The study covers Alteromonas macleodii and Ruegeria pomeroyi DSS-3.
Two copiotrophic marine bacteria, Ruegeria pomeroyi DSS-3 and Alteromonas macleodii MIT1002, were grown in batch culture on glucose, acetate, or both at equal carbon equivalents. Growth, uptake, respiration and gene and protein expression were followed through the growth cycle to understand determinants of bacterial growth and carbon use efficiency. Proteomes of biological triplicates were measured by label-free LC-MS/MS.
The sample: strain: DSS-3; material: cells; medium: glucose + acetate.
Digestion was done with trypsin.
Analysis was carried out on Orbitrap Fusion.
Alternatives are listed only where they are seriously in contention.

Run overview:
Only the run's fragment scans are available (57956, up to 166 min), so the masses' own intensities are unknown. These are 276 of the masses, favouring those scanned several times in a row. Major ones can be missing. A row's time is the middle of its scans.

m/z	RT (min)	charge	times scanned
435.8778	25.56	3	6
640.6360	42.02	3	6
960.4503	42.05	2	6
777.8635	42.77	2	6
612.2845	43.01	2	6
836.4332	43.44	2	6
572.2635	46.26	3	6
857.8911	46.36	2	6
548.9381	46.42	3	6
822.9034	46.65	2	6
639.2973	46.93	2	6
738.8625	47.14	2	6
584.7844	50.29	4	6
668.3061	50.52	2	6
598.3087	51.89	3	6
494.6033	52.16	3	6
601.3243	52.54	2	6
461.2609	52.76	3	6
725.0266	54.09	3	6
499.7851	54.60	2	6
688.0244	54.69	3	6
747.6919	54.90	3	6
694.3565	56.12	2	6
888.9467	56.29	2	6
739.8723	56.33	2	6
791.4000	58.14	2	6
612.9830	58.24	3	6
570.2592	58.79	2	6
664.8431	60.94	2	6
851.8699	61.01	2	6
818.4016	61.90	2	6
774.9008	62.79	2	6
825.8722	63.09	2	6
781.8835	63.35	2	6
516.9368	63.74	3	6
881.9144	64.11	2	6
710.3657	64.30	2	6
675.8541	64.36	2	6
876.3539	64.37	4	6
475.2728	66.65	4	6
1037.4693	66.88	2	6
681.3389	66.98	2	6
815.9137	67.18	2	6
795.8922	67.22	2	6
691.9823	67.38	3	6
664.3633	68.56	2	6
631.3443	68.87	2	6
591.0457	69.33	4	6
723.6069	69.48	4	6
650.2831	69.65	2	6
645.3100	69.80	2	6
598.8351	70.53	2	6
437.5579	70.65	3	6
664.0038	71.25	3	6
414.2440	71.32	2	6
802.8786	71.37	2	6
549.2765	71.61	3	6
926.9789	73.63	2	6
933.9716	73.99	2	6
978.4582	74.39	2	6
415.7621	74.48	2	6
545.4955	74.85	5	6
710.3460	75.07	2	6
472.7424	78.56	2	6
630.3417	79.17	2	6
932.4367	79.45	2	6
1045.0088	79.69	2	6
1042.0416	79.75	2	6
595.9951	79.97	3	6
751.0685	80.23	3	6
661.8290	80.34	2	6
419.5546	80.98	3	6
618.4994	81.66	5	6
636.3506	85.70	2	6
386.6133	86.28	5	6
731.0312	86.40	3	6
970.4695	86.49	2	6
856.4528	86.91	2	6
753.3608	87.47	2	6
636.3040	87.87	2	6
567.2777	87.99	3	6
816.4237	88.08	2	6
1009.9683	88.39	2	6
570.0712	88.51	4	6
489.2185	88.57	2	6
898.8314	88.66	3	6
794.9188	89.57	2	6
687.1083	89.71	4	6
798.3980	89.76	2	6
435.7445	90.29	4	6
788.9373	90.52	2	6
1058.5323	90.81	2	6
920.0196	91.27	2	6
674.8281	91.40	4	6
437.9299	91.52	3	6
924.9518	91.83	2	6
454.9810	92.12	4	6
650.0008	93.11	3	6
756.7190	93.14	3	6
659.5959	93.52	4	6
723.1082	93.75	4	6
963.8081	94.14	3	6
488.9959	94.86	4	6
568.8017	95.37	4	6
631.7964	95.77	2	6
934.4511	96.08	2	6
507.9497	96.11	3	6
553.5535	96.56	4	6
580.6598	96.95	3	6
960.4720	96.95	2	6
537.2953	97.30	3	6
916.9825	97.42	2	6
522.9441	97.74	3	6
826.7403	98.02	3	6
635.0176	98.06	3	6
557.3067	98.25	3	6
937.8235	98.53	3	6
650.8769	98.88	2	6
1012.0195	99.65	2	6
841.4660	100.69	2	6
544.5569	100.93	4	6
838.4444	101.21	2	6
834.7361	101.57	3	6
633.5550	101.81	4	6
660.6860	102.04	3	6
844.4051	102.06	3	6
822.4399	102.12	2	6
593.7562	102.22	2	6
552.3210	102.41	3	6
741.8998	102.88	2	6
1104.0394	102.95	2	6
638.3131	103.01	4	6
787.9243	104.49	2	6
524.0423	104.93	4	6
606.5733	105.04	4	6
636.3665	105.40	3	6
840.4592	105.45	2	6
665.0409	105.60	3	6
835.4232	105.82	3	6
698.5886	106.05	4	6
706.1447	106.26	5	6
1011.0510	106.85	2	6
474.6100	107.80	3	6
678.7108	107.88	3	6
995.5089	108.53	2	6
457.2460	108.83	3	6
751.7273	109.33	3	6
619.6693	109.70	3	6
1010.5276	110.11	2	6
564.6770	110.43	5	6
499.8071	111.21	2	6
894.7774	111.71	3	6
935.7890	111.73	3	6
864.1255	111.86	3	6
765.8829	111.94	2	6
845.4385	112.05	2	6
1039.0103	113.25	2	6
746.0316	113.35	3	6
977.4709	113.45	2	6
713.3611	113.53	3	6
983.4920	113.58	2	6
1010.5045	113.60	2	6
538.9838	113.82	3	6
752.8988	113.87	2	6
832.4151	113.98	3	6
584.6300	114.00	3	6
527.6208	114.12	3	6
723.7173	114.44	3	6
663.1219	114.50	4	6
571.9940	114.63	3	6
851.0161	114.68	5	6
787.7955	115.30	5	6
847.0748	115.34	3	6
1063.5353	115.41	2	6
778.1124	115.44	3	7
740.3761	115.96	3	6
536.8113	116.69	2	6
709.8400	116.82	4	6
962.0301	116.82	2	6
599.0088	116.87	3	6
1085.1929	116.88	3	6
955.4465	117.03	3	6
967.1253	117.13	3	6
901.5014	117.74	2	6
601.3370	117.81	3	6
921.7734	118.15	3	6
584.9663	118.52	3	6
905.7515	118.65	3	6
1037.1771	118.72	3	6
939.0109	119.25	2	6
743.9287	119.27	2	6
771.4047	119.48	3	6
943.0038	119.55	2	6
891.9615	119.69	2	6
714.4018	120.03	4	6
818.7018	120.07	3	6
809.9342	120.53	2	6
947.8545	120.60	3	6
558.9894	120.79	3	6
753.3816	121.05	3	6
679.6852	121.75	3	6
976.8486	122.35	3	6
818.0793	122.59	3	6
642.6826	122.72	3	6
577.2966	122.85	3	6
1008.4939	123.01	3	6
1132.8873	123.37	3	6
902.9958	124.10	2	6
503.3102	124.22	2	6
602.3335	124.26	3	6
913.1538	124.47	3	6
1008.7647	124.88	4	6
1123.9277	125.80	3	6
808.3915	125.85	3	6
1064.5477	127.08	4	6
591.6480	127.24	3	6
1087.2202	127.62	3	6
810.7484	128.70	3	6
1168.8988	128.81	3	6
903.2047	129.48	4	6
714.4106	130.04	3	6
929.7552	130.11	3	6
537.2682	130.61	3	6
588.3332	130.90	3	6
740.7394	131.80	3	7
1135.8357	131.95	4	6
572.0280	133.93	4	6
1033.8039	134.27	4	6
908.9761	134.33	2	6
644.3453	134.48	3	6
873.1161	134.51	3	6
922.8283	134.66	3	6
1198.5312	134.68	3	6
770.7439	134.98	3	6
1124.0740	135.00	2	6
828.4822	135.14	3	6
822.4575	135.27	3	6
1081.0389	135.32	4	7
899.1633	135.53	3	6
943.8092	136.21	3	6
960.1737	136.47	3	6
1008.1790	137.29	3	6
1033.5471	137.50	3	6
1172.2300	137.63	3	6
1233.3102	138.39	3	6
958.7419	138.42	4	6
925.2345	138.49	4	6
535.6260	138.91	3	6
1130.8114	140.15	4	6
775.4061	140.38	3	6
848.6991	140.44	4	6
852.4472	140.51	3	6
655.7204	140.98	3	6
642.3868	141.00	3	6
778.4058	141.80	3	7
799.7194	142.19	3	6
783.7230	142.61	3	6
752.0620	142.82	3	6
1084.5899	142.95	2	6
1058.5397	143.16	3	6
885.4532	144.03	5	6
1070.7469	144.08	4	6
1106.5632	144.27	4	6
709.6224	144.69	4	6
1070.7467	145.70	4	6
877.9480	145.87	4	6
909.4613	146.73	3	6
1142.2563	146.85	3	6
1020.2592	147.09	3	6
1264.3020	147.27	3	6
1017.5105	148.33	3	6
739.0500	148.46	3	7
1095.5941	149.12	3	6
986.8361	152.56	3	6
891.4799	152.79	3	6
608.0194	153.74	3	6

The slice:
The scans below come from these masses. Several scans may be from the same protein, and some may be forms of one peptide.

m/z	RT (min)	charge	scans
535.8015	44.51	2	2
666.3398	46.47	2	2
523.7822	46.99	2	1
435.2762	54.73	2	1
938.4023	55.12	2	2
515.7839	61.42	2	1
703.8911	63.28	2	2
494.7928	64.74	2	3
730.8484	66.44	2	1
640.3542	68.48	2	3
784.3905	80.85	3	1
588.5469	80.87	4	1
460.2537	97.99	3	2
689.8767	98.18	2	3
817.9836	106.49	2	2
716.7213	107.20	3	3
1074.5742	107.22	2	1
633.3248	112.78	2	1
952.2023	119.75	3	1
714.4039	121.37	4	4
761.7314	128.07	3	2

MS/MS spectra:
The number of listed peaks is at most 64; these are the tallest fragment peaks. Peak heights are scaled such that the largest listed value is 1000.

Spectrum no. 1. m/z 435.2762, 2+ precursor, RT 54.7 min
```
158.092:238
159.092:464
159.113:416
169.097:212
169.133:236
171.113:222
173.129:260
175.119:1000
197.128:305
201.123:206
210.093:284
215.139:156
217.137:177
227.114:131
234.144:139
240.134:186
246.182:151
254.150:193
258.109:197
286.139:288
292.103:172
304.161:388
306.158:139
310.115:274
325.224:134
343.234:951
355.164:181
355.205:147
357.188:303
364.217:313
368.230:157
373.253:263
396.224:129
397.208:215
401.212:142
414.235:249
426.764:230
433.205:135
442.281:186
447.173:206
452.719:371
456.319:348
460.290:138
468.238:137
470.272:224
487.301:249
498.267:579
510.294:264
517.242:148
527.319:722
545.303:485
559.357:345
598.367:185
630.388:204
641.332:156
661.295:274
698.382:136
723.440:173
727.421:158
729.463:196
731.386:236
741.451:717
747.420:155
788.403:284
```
Matched peaks:
343.234	y3
527.319	b5
741.451	y7
456.319	y4
286.139	internal GLD
510.294	b5-NH3
414.235	b4
426.764	precursor-NH3^2
397.208	b4-NH3
169.097	b2-NH3
723.440	b7
246.182	y2
325.224	y3-H2O
396.224	b4-H2O
Potential peptides: {"KGLDLPVK": "confident"}
Apparently also in the isolation window: HGDHEWGDVVR [z=3] - y1 175.119, b3 310.115, y3 373.253, b4 447.173, y5 545.303, y6 731.386

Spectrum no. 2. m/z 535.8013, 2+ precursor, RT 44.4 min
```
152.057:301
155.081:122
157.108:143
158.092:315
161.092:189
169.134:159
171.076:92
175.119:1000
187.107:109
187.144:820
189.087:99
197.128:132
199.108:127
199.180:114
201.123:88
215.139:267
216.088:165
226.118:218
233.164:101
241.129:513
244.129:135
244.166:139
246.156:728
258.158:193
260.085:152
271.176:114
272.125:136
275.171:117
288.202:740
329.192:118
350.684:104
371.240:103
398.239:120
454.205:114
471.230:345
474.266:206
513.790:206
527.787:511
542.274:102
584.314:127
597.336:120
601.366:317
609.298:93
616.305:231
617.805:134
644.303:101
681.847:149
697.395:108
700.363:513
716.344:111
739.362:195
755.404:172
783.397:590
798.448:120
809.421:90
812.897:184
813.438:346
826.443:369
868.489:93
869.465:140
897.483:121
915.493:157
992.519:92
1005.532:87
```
Matched peaks:
175.119	y1
288.202	y2
783.397	b7
700.363	y6
241.129	b2-NH3
813.438	y7
158.092	y1-NH3
474.266	y4
258.158	b2
755.404	a7
157.108	y1-H2O
597.336	b5
271.176	y2-NH3
350.684	y6^2
371.240	b3
Potential peptides: {"TRIPEGELR": "confident"}
Apparently also in the isolation window: RQADLLEAR [z=2] - y2 246.156, b4 471.230, b5 584.314, y5 601.366, b6 697.395, b7 826.443, b8 897.483, y8 915.493

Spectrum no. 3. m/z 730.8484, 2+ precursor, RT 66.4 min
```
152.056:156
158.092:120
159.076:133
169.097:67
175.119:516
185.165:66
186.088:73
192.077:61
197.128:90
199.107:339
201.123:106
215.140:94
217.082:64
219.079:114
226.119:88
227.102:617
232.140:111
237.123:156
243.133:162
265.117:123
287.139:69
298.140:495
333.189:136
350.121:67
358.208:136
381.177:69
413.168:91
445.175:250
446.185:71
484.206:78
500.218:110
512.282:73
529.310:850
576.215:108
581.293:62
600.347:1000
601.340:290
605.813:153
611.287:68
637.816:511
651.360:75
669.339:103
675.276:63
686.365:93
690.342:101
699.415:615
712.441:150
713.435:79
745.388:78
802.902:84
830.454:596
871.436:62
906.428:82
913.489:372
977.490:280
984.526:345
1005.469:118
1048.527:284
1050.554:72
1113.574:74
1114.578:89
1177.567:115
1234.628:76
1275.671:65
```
Matched peaks:
600.347	y6
529.310	y5
227.102	internal PE
699.415	y7
830.454	y8
175.119	y1
637.816	y12^2
298.140	internal APE
913.489	y9-CH4SO
984.526	y10-CH4SO
199.107	internal PE-CO
1048.527	y10
977.490	y9
445.175	internal PEAM(ox)
605.813	y12-CH4SO^2
333.189	y3
159.076	a2
158.092	y1-NH3
1177.567	y11
219.079	internal AM(ox)
232.140	y2
576.215	internal PEAM(ox)M
201.123	internal VT
413.168	b4
197.128	internal PV
1114.578	y11-CH4SO isotope
484.206	b5
1113.574	y11-CH4SO
512.282	y5-NH3
169.097	internal AP
350.121	internal AM(ox)M
Potential peptides: {"DAPEAM(ox)MVAPVTGR": "confident"}

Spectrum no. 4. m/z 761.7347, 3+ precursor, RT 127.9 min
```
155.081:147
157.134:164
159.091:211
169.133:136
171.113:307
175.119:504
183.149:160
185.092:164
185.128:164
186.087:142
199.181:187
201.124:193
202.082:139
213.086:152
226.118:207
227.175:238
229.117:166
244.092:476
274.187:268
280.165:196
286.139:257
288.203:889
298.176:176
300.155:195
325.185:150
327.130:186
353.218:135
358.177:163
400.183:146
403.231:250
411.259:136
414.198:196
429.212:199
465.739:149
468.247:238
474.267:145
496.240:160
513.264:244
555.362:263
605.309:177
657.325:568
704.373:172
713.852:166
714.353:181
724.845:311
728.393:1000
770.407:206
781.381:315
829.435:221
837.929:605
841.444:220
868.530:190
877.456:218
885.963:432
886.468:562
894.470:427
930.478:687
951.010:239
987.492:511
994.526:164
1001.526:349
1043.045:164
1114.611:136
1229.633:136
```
Matched peaks:
728.393	y6
288.203	y2
930.478	y8
657.325	internal PPYALD
886.468	y16^2 isotope
175.119	y1
885.963	y16^2
1001.526	y9
171.113	b2
286.139	b3
403.231	y3
513.264	b5
829.435	y7
877.456	y16-NH3^2
429.212	internal PPYA
414.198	b4
300.155	internal ALD
358.177	internal PPY
496.240	b5-NH3
325.185	internal QVP
1229.633	y11
1114.611	y10
Potential peptides: {"GIDQVPPYALDLATTPIDDLR": "confident"}

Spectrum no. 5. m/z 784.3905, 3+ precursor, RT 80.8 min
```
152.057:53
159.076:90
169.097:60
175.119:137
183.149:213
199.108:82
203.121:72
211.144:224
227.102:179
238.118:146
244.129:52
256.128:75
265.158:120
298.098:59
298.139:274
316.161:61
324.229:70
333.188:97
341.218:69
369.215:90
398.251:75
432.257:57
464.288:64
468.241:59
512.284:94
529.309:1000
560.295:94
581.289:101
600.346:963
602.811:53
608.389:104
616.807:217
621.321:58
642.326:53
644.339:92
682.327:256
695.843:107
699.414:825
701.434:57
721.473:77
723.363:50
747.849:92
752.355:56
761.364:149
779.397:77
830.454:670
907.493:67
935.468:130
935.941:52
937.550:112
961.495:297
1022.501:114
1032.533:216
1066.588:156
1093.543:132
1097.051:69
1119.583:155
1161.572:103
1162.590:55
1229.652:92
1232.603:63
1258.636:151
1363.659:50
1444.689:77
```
Compared with scan 3, the neutral mass is about 890.47 Da heavier. Recurring here: that scan's y1, y3, y5, y6, y7 and y8.
Matched peaks:
529.309	y5
600.346	y6
699.414	y7
830.454	y8
961.495	y9
298.139	internal APE
211.144	internal PL
1032.533	y10
183.149	internal PL-CO
227.102	internal PE
1258.636	y12
761.364	b14^2
238.118	b3-H2O
175.119	y1
1093.543	b10
265.158	y5^2
1022.501	b9
695.843	b13^2
1161.572	y11
581.289	y11^2
333.188	y3
512.284	y5-NH3
159.076	b2
369.215	b4
199.108	internal TP
1444.689	y14
256.128	b3
324.229	internal PLL
341.218	a4
1097.051	y20^2
464.288	b5-H2O
316.161	y3-NH3
169.097	internal AP
298.098	internal C(cam)H
621.321	internal PLLC(cam)H
432.257	y4
752.355	b14-H2O^2
642.326	b6
244.129	internal KD
Potential peptides: {"GTPLLC(cam)HKDAPEAMMVAPVTGR": "confident"}
Apparently also in the isolation window: RQIPIITDEYPDKNFGSGAVK [z=3] - b3 398.251, b5 608.389, b6 721.473, y9 907.493, b8 937.550, b9 1066.588, y11 1119.583, b10 1229.652

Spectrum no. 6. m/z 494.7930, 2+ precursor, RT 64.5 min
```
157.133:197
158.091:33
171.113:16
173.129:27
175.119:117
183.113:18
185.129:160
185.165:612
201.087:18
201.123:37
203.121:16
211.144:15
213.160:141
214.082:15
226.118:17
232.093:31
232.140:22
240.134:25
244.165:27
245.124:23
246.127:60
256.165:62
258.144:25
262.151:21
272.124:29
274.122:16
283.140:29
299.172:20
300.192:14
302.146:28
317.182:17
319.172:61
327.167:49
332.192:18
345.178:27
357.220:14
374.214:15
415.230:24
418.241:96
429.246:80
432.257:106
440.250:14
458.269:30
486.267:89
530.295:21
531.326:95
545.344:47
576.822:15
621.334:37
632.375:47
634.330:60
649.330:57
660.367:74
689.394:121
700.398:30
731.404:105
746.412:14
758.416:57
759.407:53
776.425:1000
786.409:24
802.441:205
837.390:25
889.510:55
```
Matched peaks:
776.425	y8
185.165	a2
213.160	b2
689.394	y7
175.119	y1
432.257	y4
319.172	y3
758.416	y8-H2O
889.510	y9
759.407	y8-NH3
545.344	y5
632.375	y6
201.123	internal IS
158.091	y1-NH3
232.093	internal SGS
302.146	y3-NH3
173.129	internal IS-CO
345.178	internal ISGS
258.144	internal ISG
240.134	internal ISG-H2O
415.230	y4-NH3
232.140	y2
183.113	internal IS-H2O
214.082	internal SGS-H2O
300.192	b3
Potential peptides: {"VISGSILSGR": "confident"}
Apparently also in the isolation window: ALAAELGVSR [z=2] - b2 185.129, b3 256.165, y2 262.151, y4 418.241, y5 531.326, y6 660.367, y7 731.404, y8 802.441

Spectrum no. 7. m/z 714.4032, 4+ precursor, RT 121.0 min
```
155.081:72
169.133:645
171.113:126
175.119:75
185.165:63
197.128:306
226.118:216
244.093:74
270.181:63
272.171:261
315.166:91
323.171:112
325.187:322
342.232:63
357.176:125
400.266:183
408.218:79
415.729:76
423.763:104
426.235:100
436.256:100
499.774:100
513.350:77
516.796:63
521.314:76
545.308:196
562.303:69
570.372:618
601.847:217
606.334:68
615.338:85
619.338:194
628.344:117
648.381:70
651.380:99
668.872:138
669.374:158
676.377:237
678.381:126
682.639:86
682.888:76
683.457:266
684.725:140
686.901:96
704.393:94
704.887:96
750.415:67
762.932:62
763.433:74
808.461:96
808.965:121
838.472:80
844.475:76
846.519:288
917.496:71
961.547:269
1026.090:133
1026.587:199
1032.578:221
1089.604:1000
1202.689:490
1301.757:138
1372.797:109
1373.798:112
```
Matched peaks:
1089.604	y10
169.133	internal PV-CO
570.372	y5
1202.689	y11
325.187	b4
197.128	internal PV
846.519	y7
961.547	y8
683.457	y6
272.171	y2
676.377	internal PVQTIH
1032.578	y9
601.847	y11^2
226.118	b3
1026.587	y21^2 isotope
545.308	y10^2
400.266	y3
1301.757	y12
1026.090	y21^2
678.381	y13-NH3^2
171.113	internal IG
357.176	internal LGAD
808.965	y16^2 isotope
1373.798	y13 isotope
323.171	internal PGPA
1372.797	y13
423.763	y7^2
426.235	internal PVQT
436.256	internal PGPAI
651.380	y12^2
686.901	y13^2
808.461	y16^2
315.166	internal GSVA
513.350	y4
175.119	y1
244.093	internal GAD
155.081	internal PG
342.232	y6^2
270.181	internal VAV
516.796	y9^2
Potential peptides: {"GAPVQTIHPGPAIGSVAVLGADYLGLKPR": "confident"}

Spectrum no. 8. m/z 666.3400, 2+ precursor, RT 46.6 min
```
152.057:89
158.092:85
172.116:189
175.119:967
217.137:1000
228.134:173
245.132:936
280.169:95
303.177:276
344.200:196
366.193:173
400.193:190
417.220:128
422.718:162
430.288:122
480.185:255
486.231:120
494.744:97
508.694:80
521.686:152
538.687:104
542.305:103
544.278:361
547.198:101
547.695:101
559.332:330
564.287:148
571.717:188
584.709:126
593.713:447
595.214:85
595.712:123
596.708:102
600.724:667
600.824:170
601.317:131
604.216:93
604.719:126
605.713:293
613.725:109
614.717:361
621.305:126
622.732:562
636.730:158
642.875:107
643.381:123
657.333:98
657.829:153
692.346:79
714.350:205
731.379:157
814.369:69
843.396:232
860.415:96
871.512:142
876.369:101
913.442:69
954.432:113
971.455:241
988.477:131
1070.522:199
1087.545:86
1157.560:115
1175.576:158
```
Matched peaks:
217.137	a2
175.119	y1
245.132	b2
544.278	y9^2
559.332	y4
971.455	y8-NH3
843.396	y7-NH3
714.350	y6-NH3
1070.522	y9-NH3
344.200	b3
228.134	internal VQ
366.193	y6^2
600.824	y10^2
731.379	y6
657.829	precursor-NH3^2
988.477	y8
430.288	y3
486.231	y8-NH3^2
1157.560	b10
542.305	y4-NH3
657.333	precursor-H2O^2
494.744	y8^2
860.415	y7
1087.545	y9
158.092	y1-NH3
Potential peptides: {"MLVQEGDEVRR": "confident"}

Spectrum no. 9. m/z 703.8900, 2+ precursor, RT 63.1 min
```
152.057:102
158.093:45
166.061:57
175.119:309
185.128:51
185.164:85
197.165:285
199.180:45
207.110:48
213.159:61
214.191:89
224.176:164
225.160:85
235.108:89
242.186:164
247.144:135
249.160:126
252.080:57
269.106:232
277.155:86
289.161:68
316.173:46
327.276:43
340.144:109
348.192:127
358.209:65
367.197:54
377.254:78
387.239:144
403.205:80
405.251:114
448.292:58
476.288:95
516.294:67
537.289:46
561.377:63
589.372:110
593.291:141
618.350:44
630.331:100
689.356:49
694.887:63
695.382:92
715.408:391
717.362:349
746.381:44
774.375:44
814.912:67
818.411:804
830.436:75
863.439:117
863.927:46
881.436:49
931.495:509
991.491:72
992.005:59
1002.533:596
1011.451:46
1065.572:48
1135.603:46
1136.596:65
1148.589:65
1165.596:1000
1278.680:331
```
Matched peaks:
1165.596	y11
818.411	y8
1002.533	y10
931.495	y9
717.362	y7
1278.680	y12
175.119	y1
242.186	b2
224.176	b2-H2O
387.239	b3-H2O
348.192	internal LYA
249.160	internal LY-CO
405.251	b3
589.372	b5
630.331	y6
476.288	b4
695.382	precursor-NH3^2
214.191	a2
235.108	internal YA
277.155	internal LY
225.160	b2-NH3
403.205	y4
377.254	a3
289.161	y3
516.294	y5
561.377	a5
694.887	precursor-H2O^2
448.292	a4
185.128	internal AL
158.093	y1-NH3
Potential peptides: {"KLYALTSNLNGGR": "confident"}

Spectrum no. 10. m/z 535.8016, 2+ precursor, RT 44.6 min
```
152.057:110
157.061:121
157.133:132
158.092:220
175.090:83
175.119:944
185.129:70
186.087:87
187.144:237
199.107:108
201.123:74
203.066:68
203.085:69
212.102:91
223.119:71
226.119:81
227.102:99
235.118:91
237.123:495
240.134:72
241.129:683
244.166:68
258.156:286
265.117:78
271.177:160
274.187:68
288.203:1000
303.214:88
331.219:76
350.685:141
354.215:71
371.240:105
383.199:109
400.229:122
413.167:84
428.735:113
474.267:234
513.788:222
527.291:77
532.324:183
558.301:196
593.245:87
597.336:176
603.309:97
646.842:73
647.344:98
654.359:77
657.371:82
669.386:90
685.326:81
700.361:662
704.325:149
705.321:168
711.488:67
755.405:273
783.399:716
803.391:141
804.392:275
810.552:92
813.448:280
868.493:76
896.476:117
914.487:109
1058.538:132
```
Same precursor as scan 2 and at about the same time. Recurring here: that scan's b5, b7, y1, y2, y4, y6, y6^2 and y7.
Matched peaks:
288.203	y2
175.119	y1
783.399	b7
241.129	b2-NH3
700.361	y6
258.156	b2
813.448	y7
755.405	a7
474.267	y4
158.092	y1-NH3
597.336	b5
271.177	y2-NH3
350.685	y6^2
896.476	b8
383.199	b7-H2O^2
199.107	internal PE-CO
371.240	b3
227.102	internal PE
603.309	y5
413.167	internal PEGE
654.359	b6
527.291	precursor-NH3^2
868.493	a8
354.215	b3-NH3
Potential peptides: {"TRIPEGELR": "confident"}

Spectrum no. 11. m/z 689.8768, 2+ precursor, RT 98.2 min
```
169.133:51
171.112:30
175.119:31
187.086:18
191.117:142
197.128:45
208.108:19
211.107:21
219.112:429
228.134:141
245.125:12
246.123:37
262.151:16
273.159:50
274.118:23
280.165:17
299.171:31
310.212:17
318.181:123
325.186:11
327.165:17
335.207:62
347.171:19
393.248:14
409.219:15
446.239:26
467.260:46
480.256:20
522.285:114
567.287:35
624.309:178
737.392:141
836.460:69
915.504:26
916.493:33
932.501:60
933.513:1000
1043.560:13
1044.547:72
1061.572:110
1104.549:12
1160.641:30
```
Matched peaks:
933.513	y9
219.112	b2
624.309	y6
191.117	a2
228.134	internal VQ
737.392	y7
318.181	b3
522.285	y10-H2O^2
1061.572	y10
1044.547	y10-NH3
836.460	y8
169.133	internal PV-CO
467.260	y9^2
197.128	internal PV
567.287	y5
916.493	y9-NH3
299.171	internal AVQ
175.119	y1
1160.641	y11
171.112	internal AV
915.504	y9-H2O
446.239	b4
480.256	y4
310.212	internal PVL
262.151	y2
409.219	y3
1043.560	y10-H2O
245.125	y2-NH3
325.186	internal VQP
Potential peptides: {"FAVQPVLGSAFSR": "confident"}

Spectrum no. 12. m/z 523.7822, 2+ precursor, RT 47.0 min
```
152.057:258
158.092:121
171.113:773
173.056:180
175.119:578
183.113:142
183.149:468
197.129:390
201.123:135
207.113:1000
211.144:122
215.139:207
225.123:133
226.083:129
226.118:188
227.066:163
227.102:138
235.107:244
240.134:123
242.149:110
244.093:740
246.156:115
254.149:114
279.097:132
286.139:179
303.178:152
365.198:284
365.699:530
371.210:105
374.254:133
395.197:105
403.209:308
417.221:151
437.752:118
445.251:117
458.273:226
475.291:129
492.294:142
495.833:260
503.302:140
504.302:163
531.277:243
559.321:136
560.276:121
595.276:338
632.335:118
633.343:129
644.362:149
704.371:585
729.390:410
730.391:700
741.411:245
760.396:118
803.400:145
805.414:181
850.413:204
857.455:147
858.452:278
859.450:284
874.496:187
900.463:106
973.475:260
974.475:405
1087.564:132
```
Matched peaks:
171.113	b2
595.276	y5
403.209	y7^2
741.411	y7-CH4SO
531.277	y5-CH4SO
805.414	y7
644.362	y6-CH4SO
242.149	b3
371.210	y7-CH4SO^2
395.197	y3
Potential peptides: {"LGAPIAETM(ox)K": "probable"}

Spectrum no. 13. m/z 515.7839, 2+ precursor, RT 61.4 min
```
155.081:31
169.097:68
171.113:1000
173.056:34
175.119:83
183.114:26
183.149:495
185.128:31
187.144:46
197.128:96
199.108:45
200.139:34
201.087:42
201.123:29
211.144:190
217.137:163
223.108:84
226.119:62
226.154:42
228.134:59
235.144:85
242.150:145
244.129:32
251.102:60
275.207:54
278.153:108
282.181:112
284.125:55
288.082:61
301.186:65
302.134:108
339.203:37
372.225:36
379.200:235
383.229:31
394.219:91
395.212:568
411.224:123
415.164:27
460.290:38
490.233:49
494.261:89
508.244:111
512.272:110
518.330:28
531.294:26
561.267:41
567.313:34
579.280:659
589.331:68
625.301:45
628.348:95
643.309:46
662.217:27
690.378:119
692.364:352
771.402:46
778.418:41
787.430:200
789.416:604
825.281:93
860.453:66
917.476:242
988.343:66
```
Against scan 12, the neutral mass is about 16.00 Da lighter. Recurring here: that scan's b2 and b3. Moved by the same mass, divided by the ion's charge: that scan's y3 to 379.200, y5 to 579.280, y7 to 789.416, y7^2 to 395.212.
Matched peaks:
171.113	b2
579.280	y5
789.416	y7
395.212	y7^2
183.149	internal PI-CO
692.364	y6
917.476	y9
379.200	y3
211.144	internal PI
242.150	b3
411.224	internal PIAE
282.181	internal API
508.244	y4
512.272	internal PIAET
302.134	internal AET
278.153	y2
169.097	internal AP
860.453	y8
226.119	internal GAP
284.125	internal AET-H2O
490.233	y4-H2O
771.402	y7-H2O
643.309	internal PIAETM
201.087	internal AE
561.267	y5-H2O
339.203	b4
185.128	internal IA
Potential peptides: {"LGAPIAETMK": "confident"}

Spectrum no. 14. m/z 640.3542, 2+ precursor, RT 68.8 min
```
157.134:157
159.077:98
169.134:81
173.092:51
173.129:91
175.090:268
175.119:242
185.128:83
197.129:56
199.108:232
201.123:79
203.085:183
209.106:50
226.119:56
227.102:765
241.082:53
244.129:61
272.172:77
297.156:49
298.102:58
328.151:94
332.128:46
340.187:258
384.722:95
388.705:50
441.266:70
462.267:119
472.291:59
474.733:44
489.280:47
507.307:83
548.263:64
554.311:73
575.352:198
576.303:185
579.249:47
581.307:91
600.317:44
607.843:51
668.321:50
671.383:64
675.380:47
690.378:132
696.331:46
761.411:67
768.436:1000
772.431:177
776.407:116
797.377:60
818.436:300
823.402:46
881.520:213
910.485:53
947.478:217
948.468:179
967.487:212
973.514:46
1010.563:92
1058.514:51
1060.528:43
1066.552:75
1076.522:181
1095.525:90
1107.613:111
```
Matched peaks:
768.436	y7
340.187	internal PEL
175.119	y1
881.520	y8
1107.613	y10
384.722	y7^2
1010.563	y9
272.172	y2
554.311	y10^2
441.266	y8^2
671.383	y6
472.291	y4
173.092	b2
297.156	internal PAQ
Potential peptides: {"TAPELPAQSLPR": "confident"}

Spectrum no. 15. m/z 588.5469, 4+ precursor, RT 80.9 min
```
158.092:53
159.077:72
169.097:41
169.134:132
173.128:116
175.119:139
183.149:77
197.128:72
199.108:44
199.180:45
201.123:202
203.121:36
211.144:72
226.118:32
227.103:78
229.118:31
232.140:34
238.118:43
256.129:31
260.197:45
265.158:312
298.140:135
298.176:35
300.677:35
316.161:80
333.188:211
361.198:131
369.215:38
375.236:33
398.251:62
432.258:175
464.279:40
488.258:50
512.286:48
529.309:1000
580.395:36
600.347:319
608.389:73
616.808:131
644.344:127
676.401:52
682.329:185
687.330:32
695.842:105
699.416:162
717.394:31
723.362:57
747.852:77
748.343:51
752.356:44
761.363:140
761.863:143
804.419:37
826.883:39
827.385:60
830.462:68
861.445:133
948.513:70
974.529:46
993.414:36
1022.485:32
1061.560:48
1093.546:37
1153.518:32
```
Same neutral mass as scan 5, at another charge and at about the same time. The peaks in common include scan 5's y1, y3, y4, y5, y5^2, y6, y7 and y8.
Matched peaks:
529.309	y5
600.347	y6
265.158	y5^2
333.188	y3
201.123	internal VT
432.258	y4
699.416	y7
761.863	b14^2 isotope
761.363	b14^2
175.119	y1
298.140	internal APE
169.134	internal PV-CO
173.128	internal VT-CO
695.842	b13^2
316.161	y3-NH3
227.103	internal PE
183.149	internal PL-CO
159.077	b2
197.128	internal PV
211.144	internal PL
830.462	y8
827.385	b15^2 isotope
158.092	y1-NH3
512.286	y5-NH3
199.108	internal TP
752.356	b14-H2O^2
238.118	b3-H2O
169.097	internal AP
826.883	b15^2
369.215	b4
1093.546	b10
300.677	y6^2
298.176	internal PVT
232.140	y2
687.330	b13-NH3^2
256.129	b3
Potential peptides: {"GTPLLC(cam)HKDAPEAMMVAPVTGR": "confident"}

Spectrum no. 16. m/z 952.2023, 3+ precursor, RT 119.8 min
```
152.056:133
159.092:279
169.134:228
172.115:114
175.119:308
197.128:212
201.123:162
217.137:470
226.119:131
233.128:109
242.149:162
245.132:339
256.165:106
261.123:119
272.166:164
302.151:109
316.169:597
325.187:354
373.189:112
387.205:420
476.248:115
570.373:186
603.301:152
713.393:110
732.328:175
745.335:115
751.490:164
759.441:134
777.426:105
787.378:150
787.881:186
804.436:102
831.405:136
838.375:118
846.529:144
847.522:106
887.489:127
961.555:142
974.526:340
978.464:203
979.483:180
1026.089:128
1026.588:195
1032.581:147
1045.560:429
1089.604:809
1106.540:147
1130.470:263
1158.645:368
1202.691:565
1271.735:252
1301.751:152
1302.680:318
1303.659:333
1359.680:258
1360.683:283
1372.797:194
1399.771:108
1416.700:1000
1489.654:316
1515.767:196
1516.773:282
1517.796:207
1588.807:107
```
Same neutral mass as scan 7, at another charge. The peaks in common include that scan's y7, y8, y9, y10, y11, y12, y13 and y21^2.
Matched peaks:
1089.604	y10
1202.691	y11
325.187	b4
175.119	y1
1026.588	y21^2 isotope
1372.797	y13
570.373	y5
242.149	internal AIG
1301.751	y12
1032.581	y9
846.529	y7
961.555	y8
226.119	b3
1026.089	y21^2
777.426	b17^2
804.436	b8
Potential peptides: {"GAPVQTIHPGPAIGSVAVLGADYLGLKPR": "probable"}
Apparently also in the isolation window: MIAAVGGPVQFVENWQR [z=2] - b2 245.132, b3 316.169, b4 387.205, y4 603.301, y8 1106.540, y11 1359.680, y12 1416.700, y13 1515.767

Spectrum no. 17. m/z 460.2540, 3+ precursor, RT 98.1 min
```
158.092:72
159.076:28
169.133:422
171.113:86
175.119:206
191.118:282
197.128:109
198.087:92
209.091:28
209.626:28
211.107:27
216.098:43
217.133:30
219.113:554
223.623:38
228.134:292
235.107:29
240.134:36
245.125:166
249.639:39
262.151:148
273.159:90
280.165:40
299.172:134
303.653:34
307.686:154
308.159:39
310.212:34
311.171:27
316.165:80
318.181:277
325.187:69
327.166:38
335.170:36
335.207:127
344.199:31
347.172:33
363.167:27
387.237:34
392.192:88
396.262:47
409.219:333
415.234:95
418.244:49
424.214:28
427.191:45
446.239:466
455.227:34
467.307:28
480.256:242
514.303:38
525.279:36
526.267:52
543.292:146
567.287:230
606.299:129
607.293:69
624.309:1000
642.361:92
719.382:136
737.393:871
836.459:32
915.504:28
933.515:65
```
The same neutral mass as scan 11, in a different charge state and at about the same time. Shared peaks include scan 11's y2, y3, y4, y5, y6, y7, y8 and y9.
Matched peaks:
624.309	y6
737.393	y7
219.113	b2
446.239	b4
169.133	internal PV-CO
409.219	y3
228.134	internal VQ
191.118	a2
318.181	b3
480.256	y4
567.287	y5
175.119	y1
245.125	y2-NH3
262.151	y2
543.292	b5
719.382	y7-H2O
299.172	internal AVQ
606.299	y6-H2O
197.128	internal PV
642.361	b6
198.087	internal GSA-H2O
392.192	y3-NH3
171.113	internal AV
158.092	y1-NH3
325.187	internal VQP
933.515	y9
526.267	b5-NH3
418.244	a4
216.098	internal GSA
525.279	b5-H2O
303.653	y6-H2O^2
310.212	internal PVL
836.459	y8
235.107	internal FS
915.504	y9-H2O
159.076	internal SA
363.167	internal GSAF
Potential peptides: {"FAVQPVLGSAFSR": "confident"}

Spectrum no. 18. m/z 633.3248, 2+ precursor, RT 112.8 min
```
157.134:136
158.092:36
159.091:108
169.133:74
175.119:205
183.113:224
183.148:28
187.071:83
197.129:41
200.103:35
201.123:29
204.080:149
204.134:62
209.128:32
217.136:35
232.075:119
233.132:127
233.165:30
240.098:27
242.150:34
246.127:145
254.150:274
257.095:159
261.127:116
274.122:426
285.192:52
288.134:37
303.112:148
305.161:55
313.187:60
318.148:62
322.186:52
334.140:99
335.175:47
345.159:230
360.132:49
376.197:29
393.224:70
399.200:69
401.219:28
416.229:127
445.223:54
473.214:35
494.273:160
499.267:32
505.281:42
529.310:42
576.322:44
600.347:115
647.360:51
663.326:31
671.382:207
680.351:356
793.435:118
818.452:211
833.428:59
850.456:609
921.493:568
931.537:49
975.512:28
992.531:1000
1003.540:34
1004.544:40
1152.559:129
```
Matched peaks:
992.531	y9
850.456	y7
921.493	y8
274.122	b2
680.351	y5
345.159	b3
175.119	y1
494.273	y4
204.080	internal C(cam)A-CO
303.112	internal C(cam)AA
246.127	a2
1152.559	y10
232.075	internal C(cam)A
793.435	y6
159.091	Imm-W
393.224	y3
313.187	internal AAGL
833.428	y7-NH3
305.161	y2-NH3
445.223	a5
322.186	y2
360.132	internal C(cam)AAG
288.134	internal WT
158.092	y1-NH3
473.214	b5
200.103	internal AAG
242.150	internal AGL
663.326	y5-NH3
376.197	y3-NH3
401.219	internal LWT
975.512	y9-NH3
Potential peptides: {"LC(cam)AAGLWTAFR": "confident"}
Apparently also in the isolation window: EGFLFAALPGSR [z=2] - b2 187.071, b3 334.140, y5 529.310, y6 600.347, y7 671.382, y8 818.452, y9 931.537

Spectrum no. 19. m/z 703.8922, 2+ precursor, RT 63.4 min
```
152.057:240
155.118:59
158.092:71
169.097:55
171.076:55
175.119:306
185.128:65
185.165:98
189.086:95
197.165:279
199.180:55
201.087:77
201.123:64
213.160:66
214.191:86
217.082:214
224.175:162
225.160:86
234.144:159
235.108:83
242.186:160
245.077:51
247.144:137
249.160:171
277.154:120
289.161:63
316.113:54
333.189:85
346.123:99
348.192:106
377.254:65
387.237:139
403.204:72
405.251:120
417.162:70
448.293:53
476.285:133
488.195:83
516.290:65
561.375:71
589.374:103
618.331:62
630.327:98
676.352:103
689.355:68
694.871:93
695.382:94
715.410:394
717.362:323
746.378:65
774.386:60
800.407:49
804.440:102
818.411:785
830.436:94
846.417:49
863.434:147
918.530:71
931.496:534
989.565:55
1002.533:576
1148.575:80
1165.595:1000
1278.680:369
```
The same precursor as scan 9 and at about the same time. Shared peaks include scan 9's y5, y6, y7, y8, y9, y10, y11 and y12.
Matched peaks:
1165.595	y11
818.411	y8
1002.533	y10
931.496	y9
1278.680	y12
717.362	y7
175.119	y1
249.160	internal LY-CO
224.175	b2-H2O
242.186	b2
387.237	b3-H2O
476.285	b4
277.154	internal LY
405.251	b3
348.192	internal LYA
589.374	b5
630.327	y6
189.086	internal TS
695.382	precursor-NH3^2
214.191	a2
225.160	b2-NH3
235.108	internal YA
1148.575	y11-NH3
403.204	y4
561.375	a5
158.092	y1-NH3
516.290	y5
377.254	a3
185.128	internal AL
289.161	y3
171.076	internal TS-H2O
448.293	a4
800.407	y8-H2O
Potential peptides: {"KLYALTSNLNGGR": "confident"}
Apparently also in the isolation window: TDEAAIKAELESK [z=2] - b2 217.082, y2 234.144, b3 346.123, b4 417.162, b5 488.195, y6 676.352, y7 804.440

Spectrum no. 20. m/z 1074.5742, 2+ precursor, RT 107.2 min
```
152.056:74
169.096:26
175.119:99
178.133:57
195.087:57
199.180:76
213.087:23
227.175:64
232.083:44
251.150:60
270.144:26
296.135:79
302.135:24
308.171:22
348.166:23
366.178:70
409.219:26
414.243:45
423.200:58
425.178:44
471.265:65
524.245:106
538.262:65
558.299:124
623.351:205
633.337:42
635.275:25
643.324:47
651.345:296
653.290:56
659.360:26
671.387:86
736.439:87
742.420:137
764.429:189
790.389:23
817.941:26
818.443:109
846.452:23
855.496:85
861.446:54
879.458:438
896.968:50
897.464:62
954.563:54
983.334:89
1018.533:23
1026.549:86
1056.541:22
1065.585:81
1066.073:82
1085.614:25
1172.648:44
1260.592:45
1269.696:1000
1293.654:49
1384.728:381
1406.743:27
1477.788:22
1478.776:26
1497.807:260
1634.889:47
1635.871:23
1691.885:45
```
Matched peaks:
1269.696	y13
879.458	b8
1384.728	y14
651.345	b6
1497.807	y15
623.351	a6
764.429	b7
742.420	y8
558.299	y6
175.119	y1
736.439	a7
671.387	y7
855.496	y9
1066.073	precursor-NH3^2
1065.585	precursor-H2O^2
296.135	internal TGH
199.180	a2
366.178	internal HLD
471.265	y5
227.175	b2
897.464	y18^2 isotope
251.150	internal HL
423.200	internal GHLD
195.087	internal GH
954.563	y10
861.446	b8-H2O
896.968	y18^2
1293.654	b12
1634.889	y16
414.243	y4
1691.885	y17
425.178	internal ETGH
1172.648	y12
633.337	b6-H2O
1406.743	b13
817.941	y16^2
169.096	internal PA
409.219	internal TGHL
1085.614	y11
846.452	y17^2
213.087	internal DP
308.171	internal GHL
1477.788	b14
Potential peptides: {"LLETGHLDPSMVIALSGPAAR": "confident"}

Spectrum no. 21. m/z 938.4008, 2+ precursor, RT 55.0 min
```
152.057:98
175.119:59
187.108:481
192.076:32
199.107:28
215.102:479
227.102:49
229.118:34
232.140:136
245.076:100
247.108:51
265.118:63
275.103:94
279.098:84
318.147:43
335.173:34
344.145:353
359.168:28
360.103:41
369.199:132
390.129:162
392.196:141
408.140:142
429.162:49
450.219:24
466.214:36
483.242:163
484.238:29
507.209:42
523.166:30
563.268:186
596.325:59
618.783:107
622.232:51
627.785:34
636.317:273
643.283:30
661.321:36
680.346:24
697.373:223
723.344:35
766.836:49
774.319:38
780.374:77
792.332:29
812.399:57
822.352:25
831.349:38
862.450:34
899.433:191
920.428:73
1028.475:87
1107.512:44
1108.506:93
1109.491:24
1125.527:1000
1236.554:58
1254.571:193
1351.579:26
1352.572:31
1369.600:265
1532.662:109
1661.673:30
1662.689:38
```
Matched peaks:
1125.527	y10
187.108	a2
215.102	b2
344.145	b3
1369.600	y12
697.373	y6
1254.571	y11
899.433	y8
563.268	y10^2
483.242	y4
390.129	internal EYD-H2O
408.140	internal EYD
232.140	y2
369.199	y3
1532.662	y13
618.783	y11-H2O^2
245.076	internal DE
1108.506	y10-NH3
1028.475	y9
279.098	internal YD
175.119	y1
596.325	y5
1236.554	y11-H2O
812.399	y7
622.232	b5
227.102	internal EP
766.836	y13^2
429.162	internal PESD
1107.512	y10-H2O
507.209	b4
831.349	y14^2
466.214	y4-NH3
229.118	internal VE
627.785	y11^2
1352.572	y12-NH3
199.107	internal EP-CO
1351.579	y12-H2O
822.352	y14-H2O^2
450.219	y8^2
680.346	y6-NH3
Potential peptides: {"DVEYDEPESDTINHGR": "confident"}

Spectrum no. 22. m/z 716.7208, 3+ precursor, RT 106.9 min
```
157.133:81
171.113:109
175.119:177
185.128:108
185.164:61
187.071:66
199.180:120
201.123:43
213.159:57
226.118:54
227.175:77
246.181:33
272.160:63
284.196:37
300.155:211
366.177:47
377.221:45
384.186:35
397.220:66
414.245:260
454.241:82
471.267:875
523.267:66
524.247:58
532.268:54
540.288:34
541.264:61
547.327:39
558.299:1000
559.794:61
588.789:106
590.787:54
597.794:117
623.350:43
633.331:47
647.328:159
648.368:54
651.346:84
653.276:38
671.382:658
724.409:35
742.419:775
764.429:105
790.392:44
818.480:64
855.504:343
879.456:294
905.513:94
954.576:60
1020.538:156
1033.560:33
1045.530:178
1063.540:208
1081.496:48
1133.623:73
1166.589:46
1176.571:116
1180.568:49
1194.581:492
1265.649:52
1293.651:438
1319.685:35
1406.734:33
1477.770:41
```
The same neutral mass as scan 20, in a different charge state and at about the same time. Shared peaks include scan 20's y1, y4, y5, y6, y7, y8, y9 and y10.
Matched peaks:
558.299	y6
471.267	y5
742.419	y8
671.382	y7
1194.581	b11
1293.651	b12
855.504	y9
879.456	b8
414.245	y4
1063.540	b10
1045.530	b10-H2O
175.119	y1
647.328	b12^2
199.180	a2
597.794	b11^2
1176.571	b11-H2O
185.128	internal IA
588.789	b11-H2O^2
764.429	b7
651.346	b6
454.241	y5-NH3
157.133	internal IA-CO
227.175	b2
397.220	y4-NH3
523.267	b10-H2O^2
272.160	internal ALS
185.164	internal VI-CO
954.576	y10
213.159	internal VI
226.118	internal GPA
1265.649	a12
633.331	b6-H2O
366.177	internal HLD
1166.589	a11
623.350	a6
201.123	internal LS
1477.770	b14
284.196	internal VIA
724.409	y8-H2O
540.288	y6-H2O
1406.734	b13
Potential peptides: {"LLETGHLDPSMVIALSGPAAR": "confident"}
Apparently also in the isolation window: LGELDSGLTGLMVK [z=2] - b2 171.113, y2 246.181, b3 300.155, y3 377.221, y5 547.327, y8 818.480, y9 905.513, y10 1020.538, y11 1133.623, y13 1319.685

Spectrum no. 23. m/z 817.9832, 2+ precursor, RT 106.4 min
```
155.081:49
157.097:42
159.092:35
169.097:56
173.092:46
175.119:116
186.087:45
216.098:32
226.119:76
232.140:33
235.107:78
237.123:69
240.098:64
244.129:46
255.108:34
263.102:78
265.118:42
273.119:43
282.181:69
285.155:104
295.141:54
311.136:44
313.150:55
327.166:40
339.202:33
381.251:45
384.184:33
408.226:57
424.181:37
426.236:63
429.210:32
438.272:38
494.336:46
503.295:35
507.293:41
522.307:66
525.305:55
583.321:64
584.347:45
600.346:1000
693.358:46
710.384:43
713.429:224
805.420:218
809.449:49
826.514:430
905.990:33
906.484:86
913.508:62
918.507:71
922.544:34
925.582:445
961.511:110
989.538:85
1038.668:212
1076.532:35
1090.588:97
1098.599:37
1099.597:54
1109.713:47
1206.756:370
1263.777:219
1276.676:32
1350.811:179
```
Matched peaks:
600.346	y6
925.582	y9
826.514	y8
1206.756	y12
713.429	y7
1263.777	y13
1038.668	y10
1350.811	y14
175.119	y1
285.155	b3
226.119	internal GPA
282.181	internal PAL
583.321	y6-NH3
426.236	internal PGTLG
169.097	internal PA
313.150	internal SGPA
809.449	b9
155.081	internal GP
1109.713	y11
693.358	b8-NH3
494.336	internal PALVL
381.251	internal PALV
186.087	internal GQ
710.384	b8
273.119	internal GQS
157.097	b2
503.295	y5
255.108	internal GQS-H2O
922.544	b10
339.202	internal GPAL
232.140	y2
429.210	b5
216.098	internal QS
Potential peptides: {"VGQSGPALVLIPGTLGR": "confident"}

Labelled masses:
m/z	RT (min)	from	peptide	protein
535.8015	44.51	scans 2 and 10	TRIPEGELR	Maspardin (Q5LLU0)
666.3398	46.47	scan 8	MLVQEGDEVRR	nqrA
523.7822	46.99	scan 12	LGAPIAETM(ox)K	Type I phosphodiesterase/nucleotide pyrophosphatase family protein (Q5LP50)
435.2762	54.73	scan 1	KGLDLPVK	nqrA
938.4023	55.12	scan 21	DVEYDEPESDTINHGR	Type I phosphodiesterase/nucleotide pyrophosphatase family protein (Q5LP50)
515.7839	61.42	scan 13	LGAPIAETMK	Type I phosphodiesterase/nucleotide pyrophosphatase family protein (Q5LP50)
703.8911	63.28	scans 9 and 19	KLYALTSNLNGGR	nqrA
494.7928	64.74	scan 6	VISGSILSGR	nqrA
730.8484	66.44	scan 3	DAPEAM(ox)MVAPVTGR	nqrA
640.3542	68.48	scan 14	TAPELPAQSLPR	Maspardin (Q5LLU0)
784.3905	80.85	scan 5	GTPLLC(cam)HKDAPEAMMVAPVTGR	nqrA
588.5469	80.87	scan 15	GTPLLC(cam)HKDAPEAMMVAPVTGR	nqrA
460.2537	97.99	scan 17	FAVQPVLGSAFSR	nqrA
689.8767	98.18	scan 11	FAVQPVLGSAFSR	nqrA
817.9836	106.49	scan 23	VGQSGPALVLIPGTLGR	Maspardin (Q5LLU0)
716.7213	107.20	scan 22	LLETGHLDPSMVIALSGPAAR	nqrA
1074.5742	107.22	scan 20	LLETGHLDPSMVIALSGPAAR	nqrA
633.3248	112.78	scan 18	LC(cam)AAGLWTAFR	nqrA
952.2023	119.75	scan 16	GAPVQTIHPGPAIGSVAVLGADYLGLKPR	nqrA
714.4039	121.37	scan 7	GAPVQTIHPGPAIGSVAVLGADYLGLKPR	nqrA
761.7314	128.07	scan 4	GIDQVPPYALDLATTPIDDLR	Maspardin (Q5LLU0)

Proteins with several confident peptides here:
- Scans 1, 3, 5, 6, 7, 8, 9, 11, 15, 16, 17, 18, 19, 20 and 22: 10 peptides of Na(+)-translocating NADH-quinone reductase subunit A (nqrA, Q5LLJ1). These scans cover residues 8-77, 122-132, 251-271, 300-309 and 347-372 of its 447 residues.
- Scans 2, 4, 10, 14 and 23: 4 peptides of Maspardin (SPO3831, Q5LLU0). These scans cover residues 34-50, 134-154, 184-192 and 200-211 of its 285 residues.
- Scans 12, 13 and 21: 2 peptides of Type I phosphodiesterase/nucleotide pyrophosphatase family protein (SPO3000, Q5LP50). These scans cover residues 145-160 and 296-305 of its 311 residues.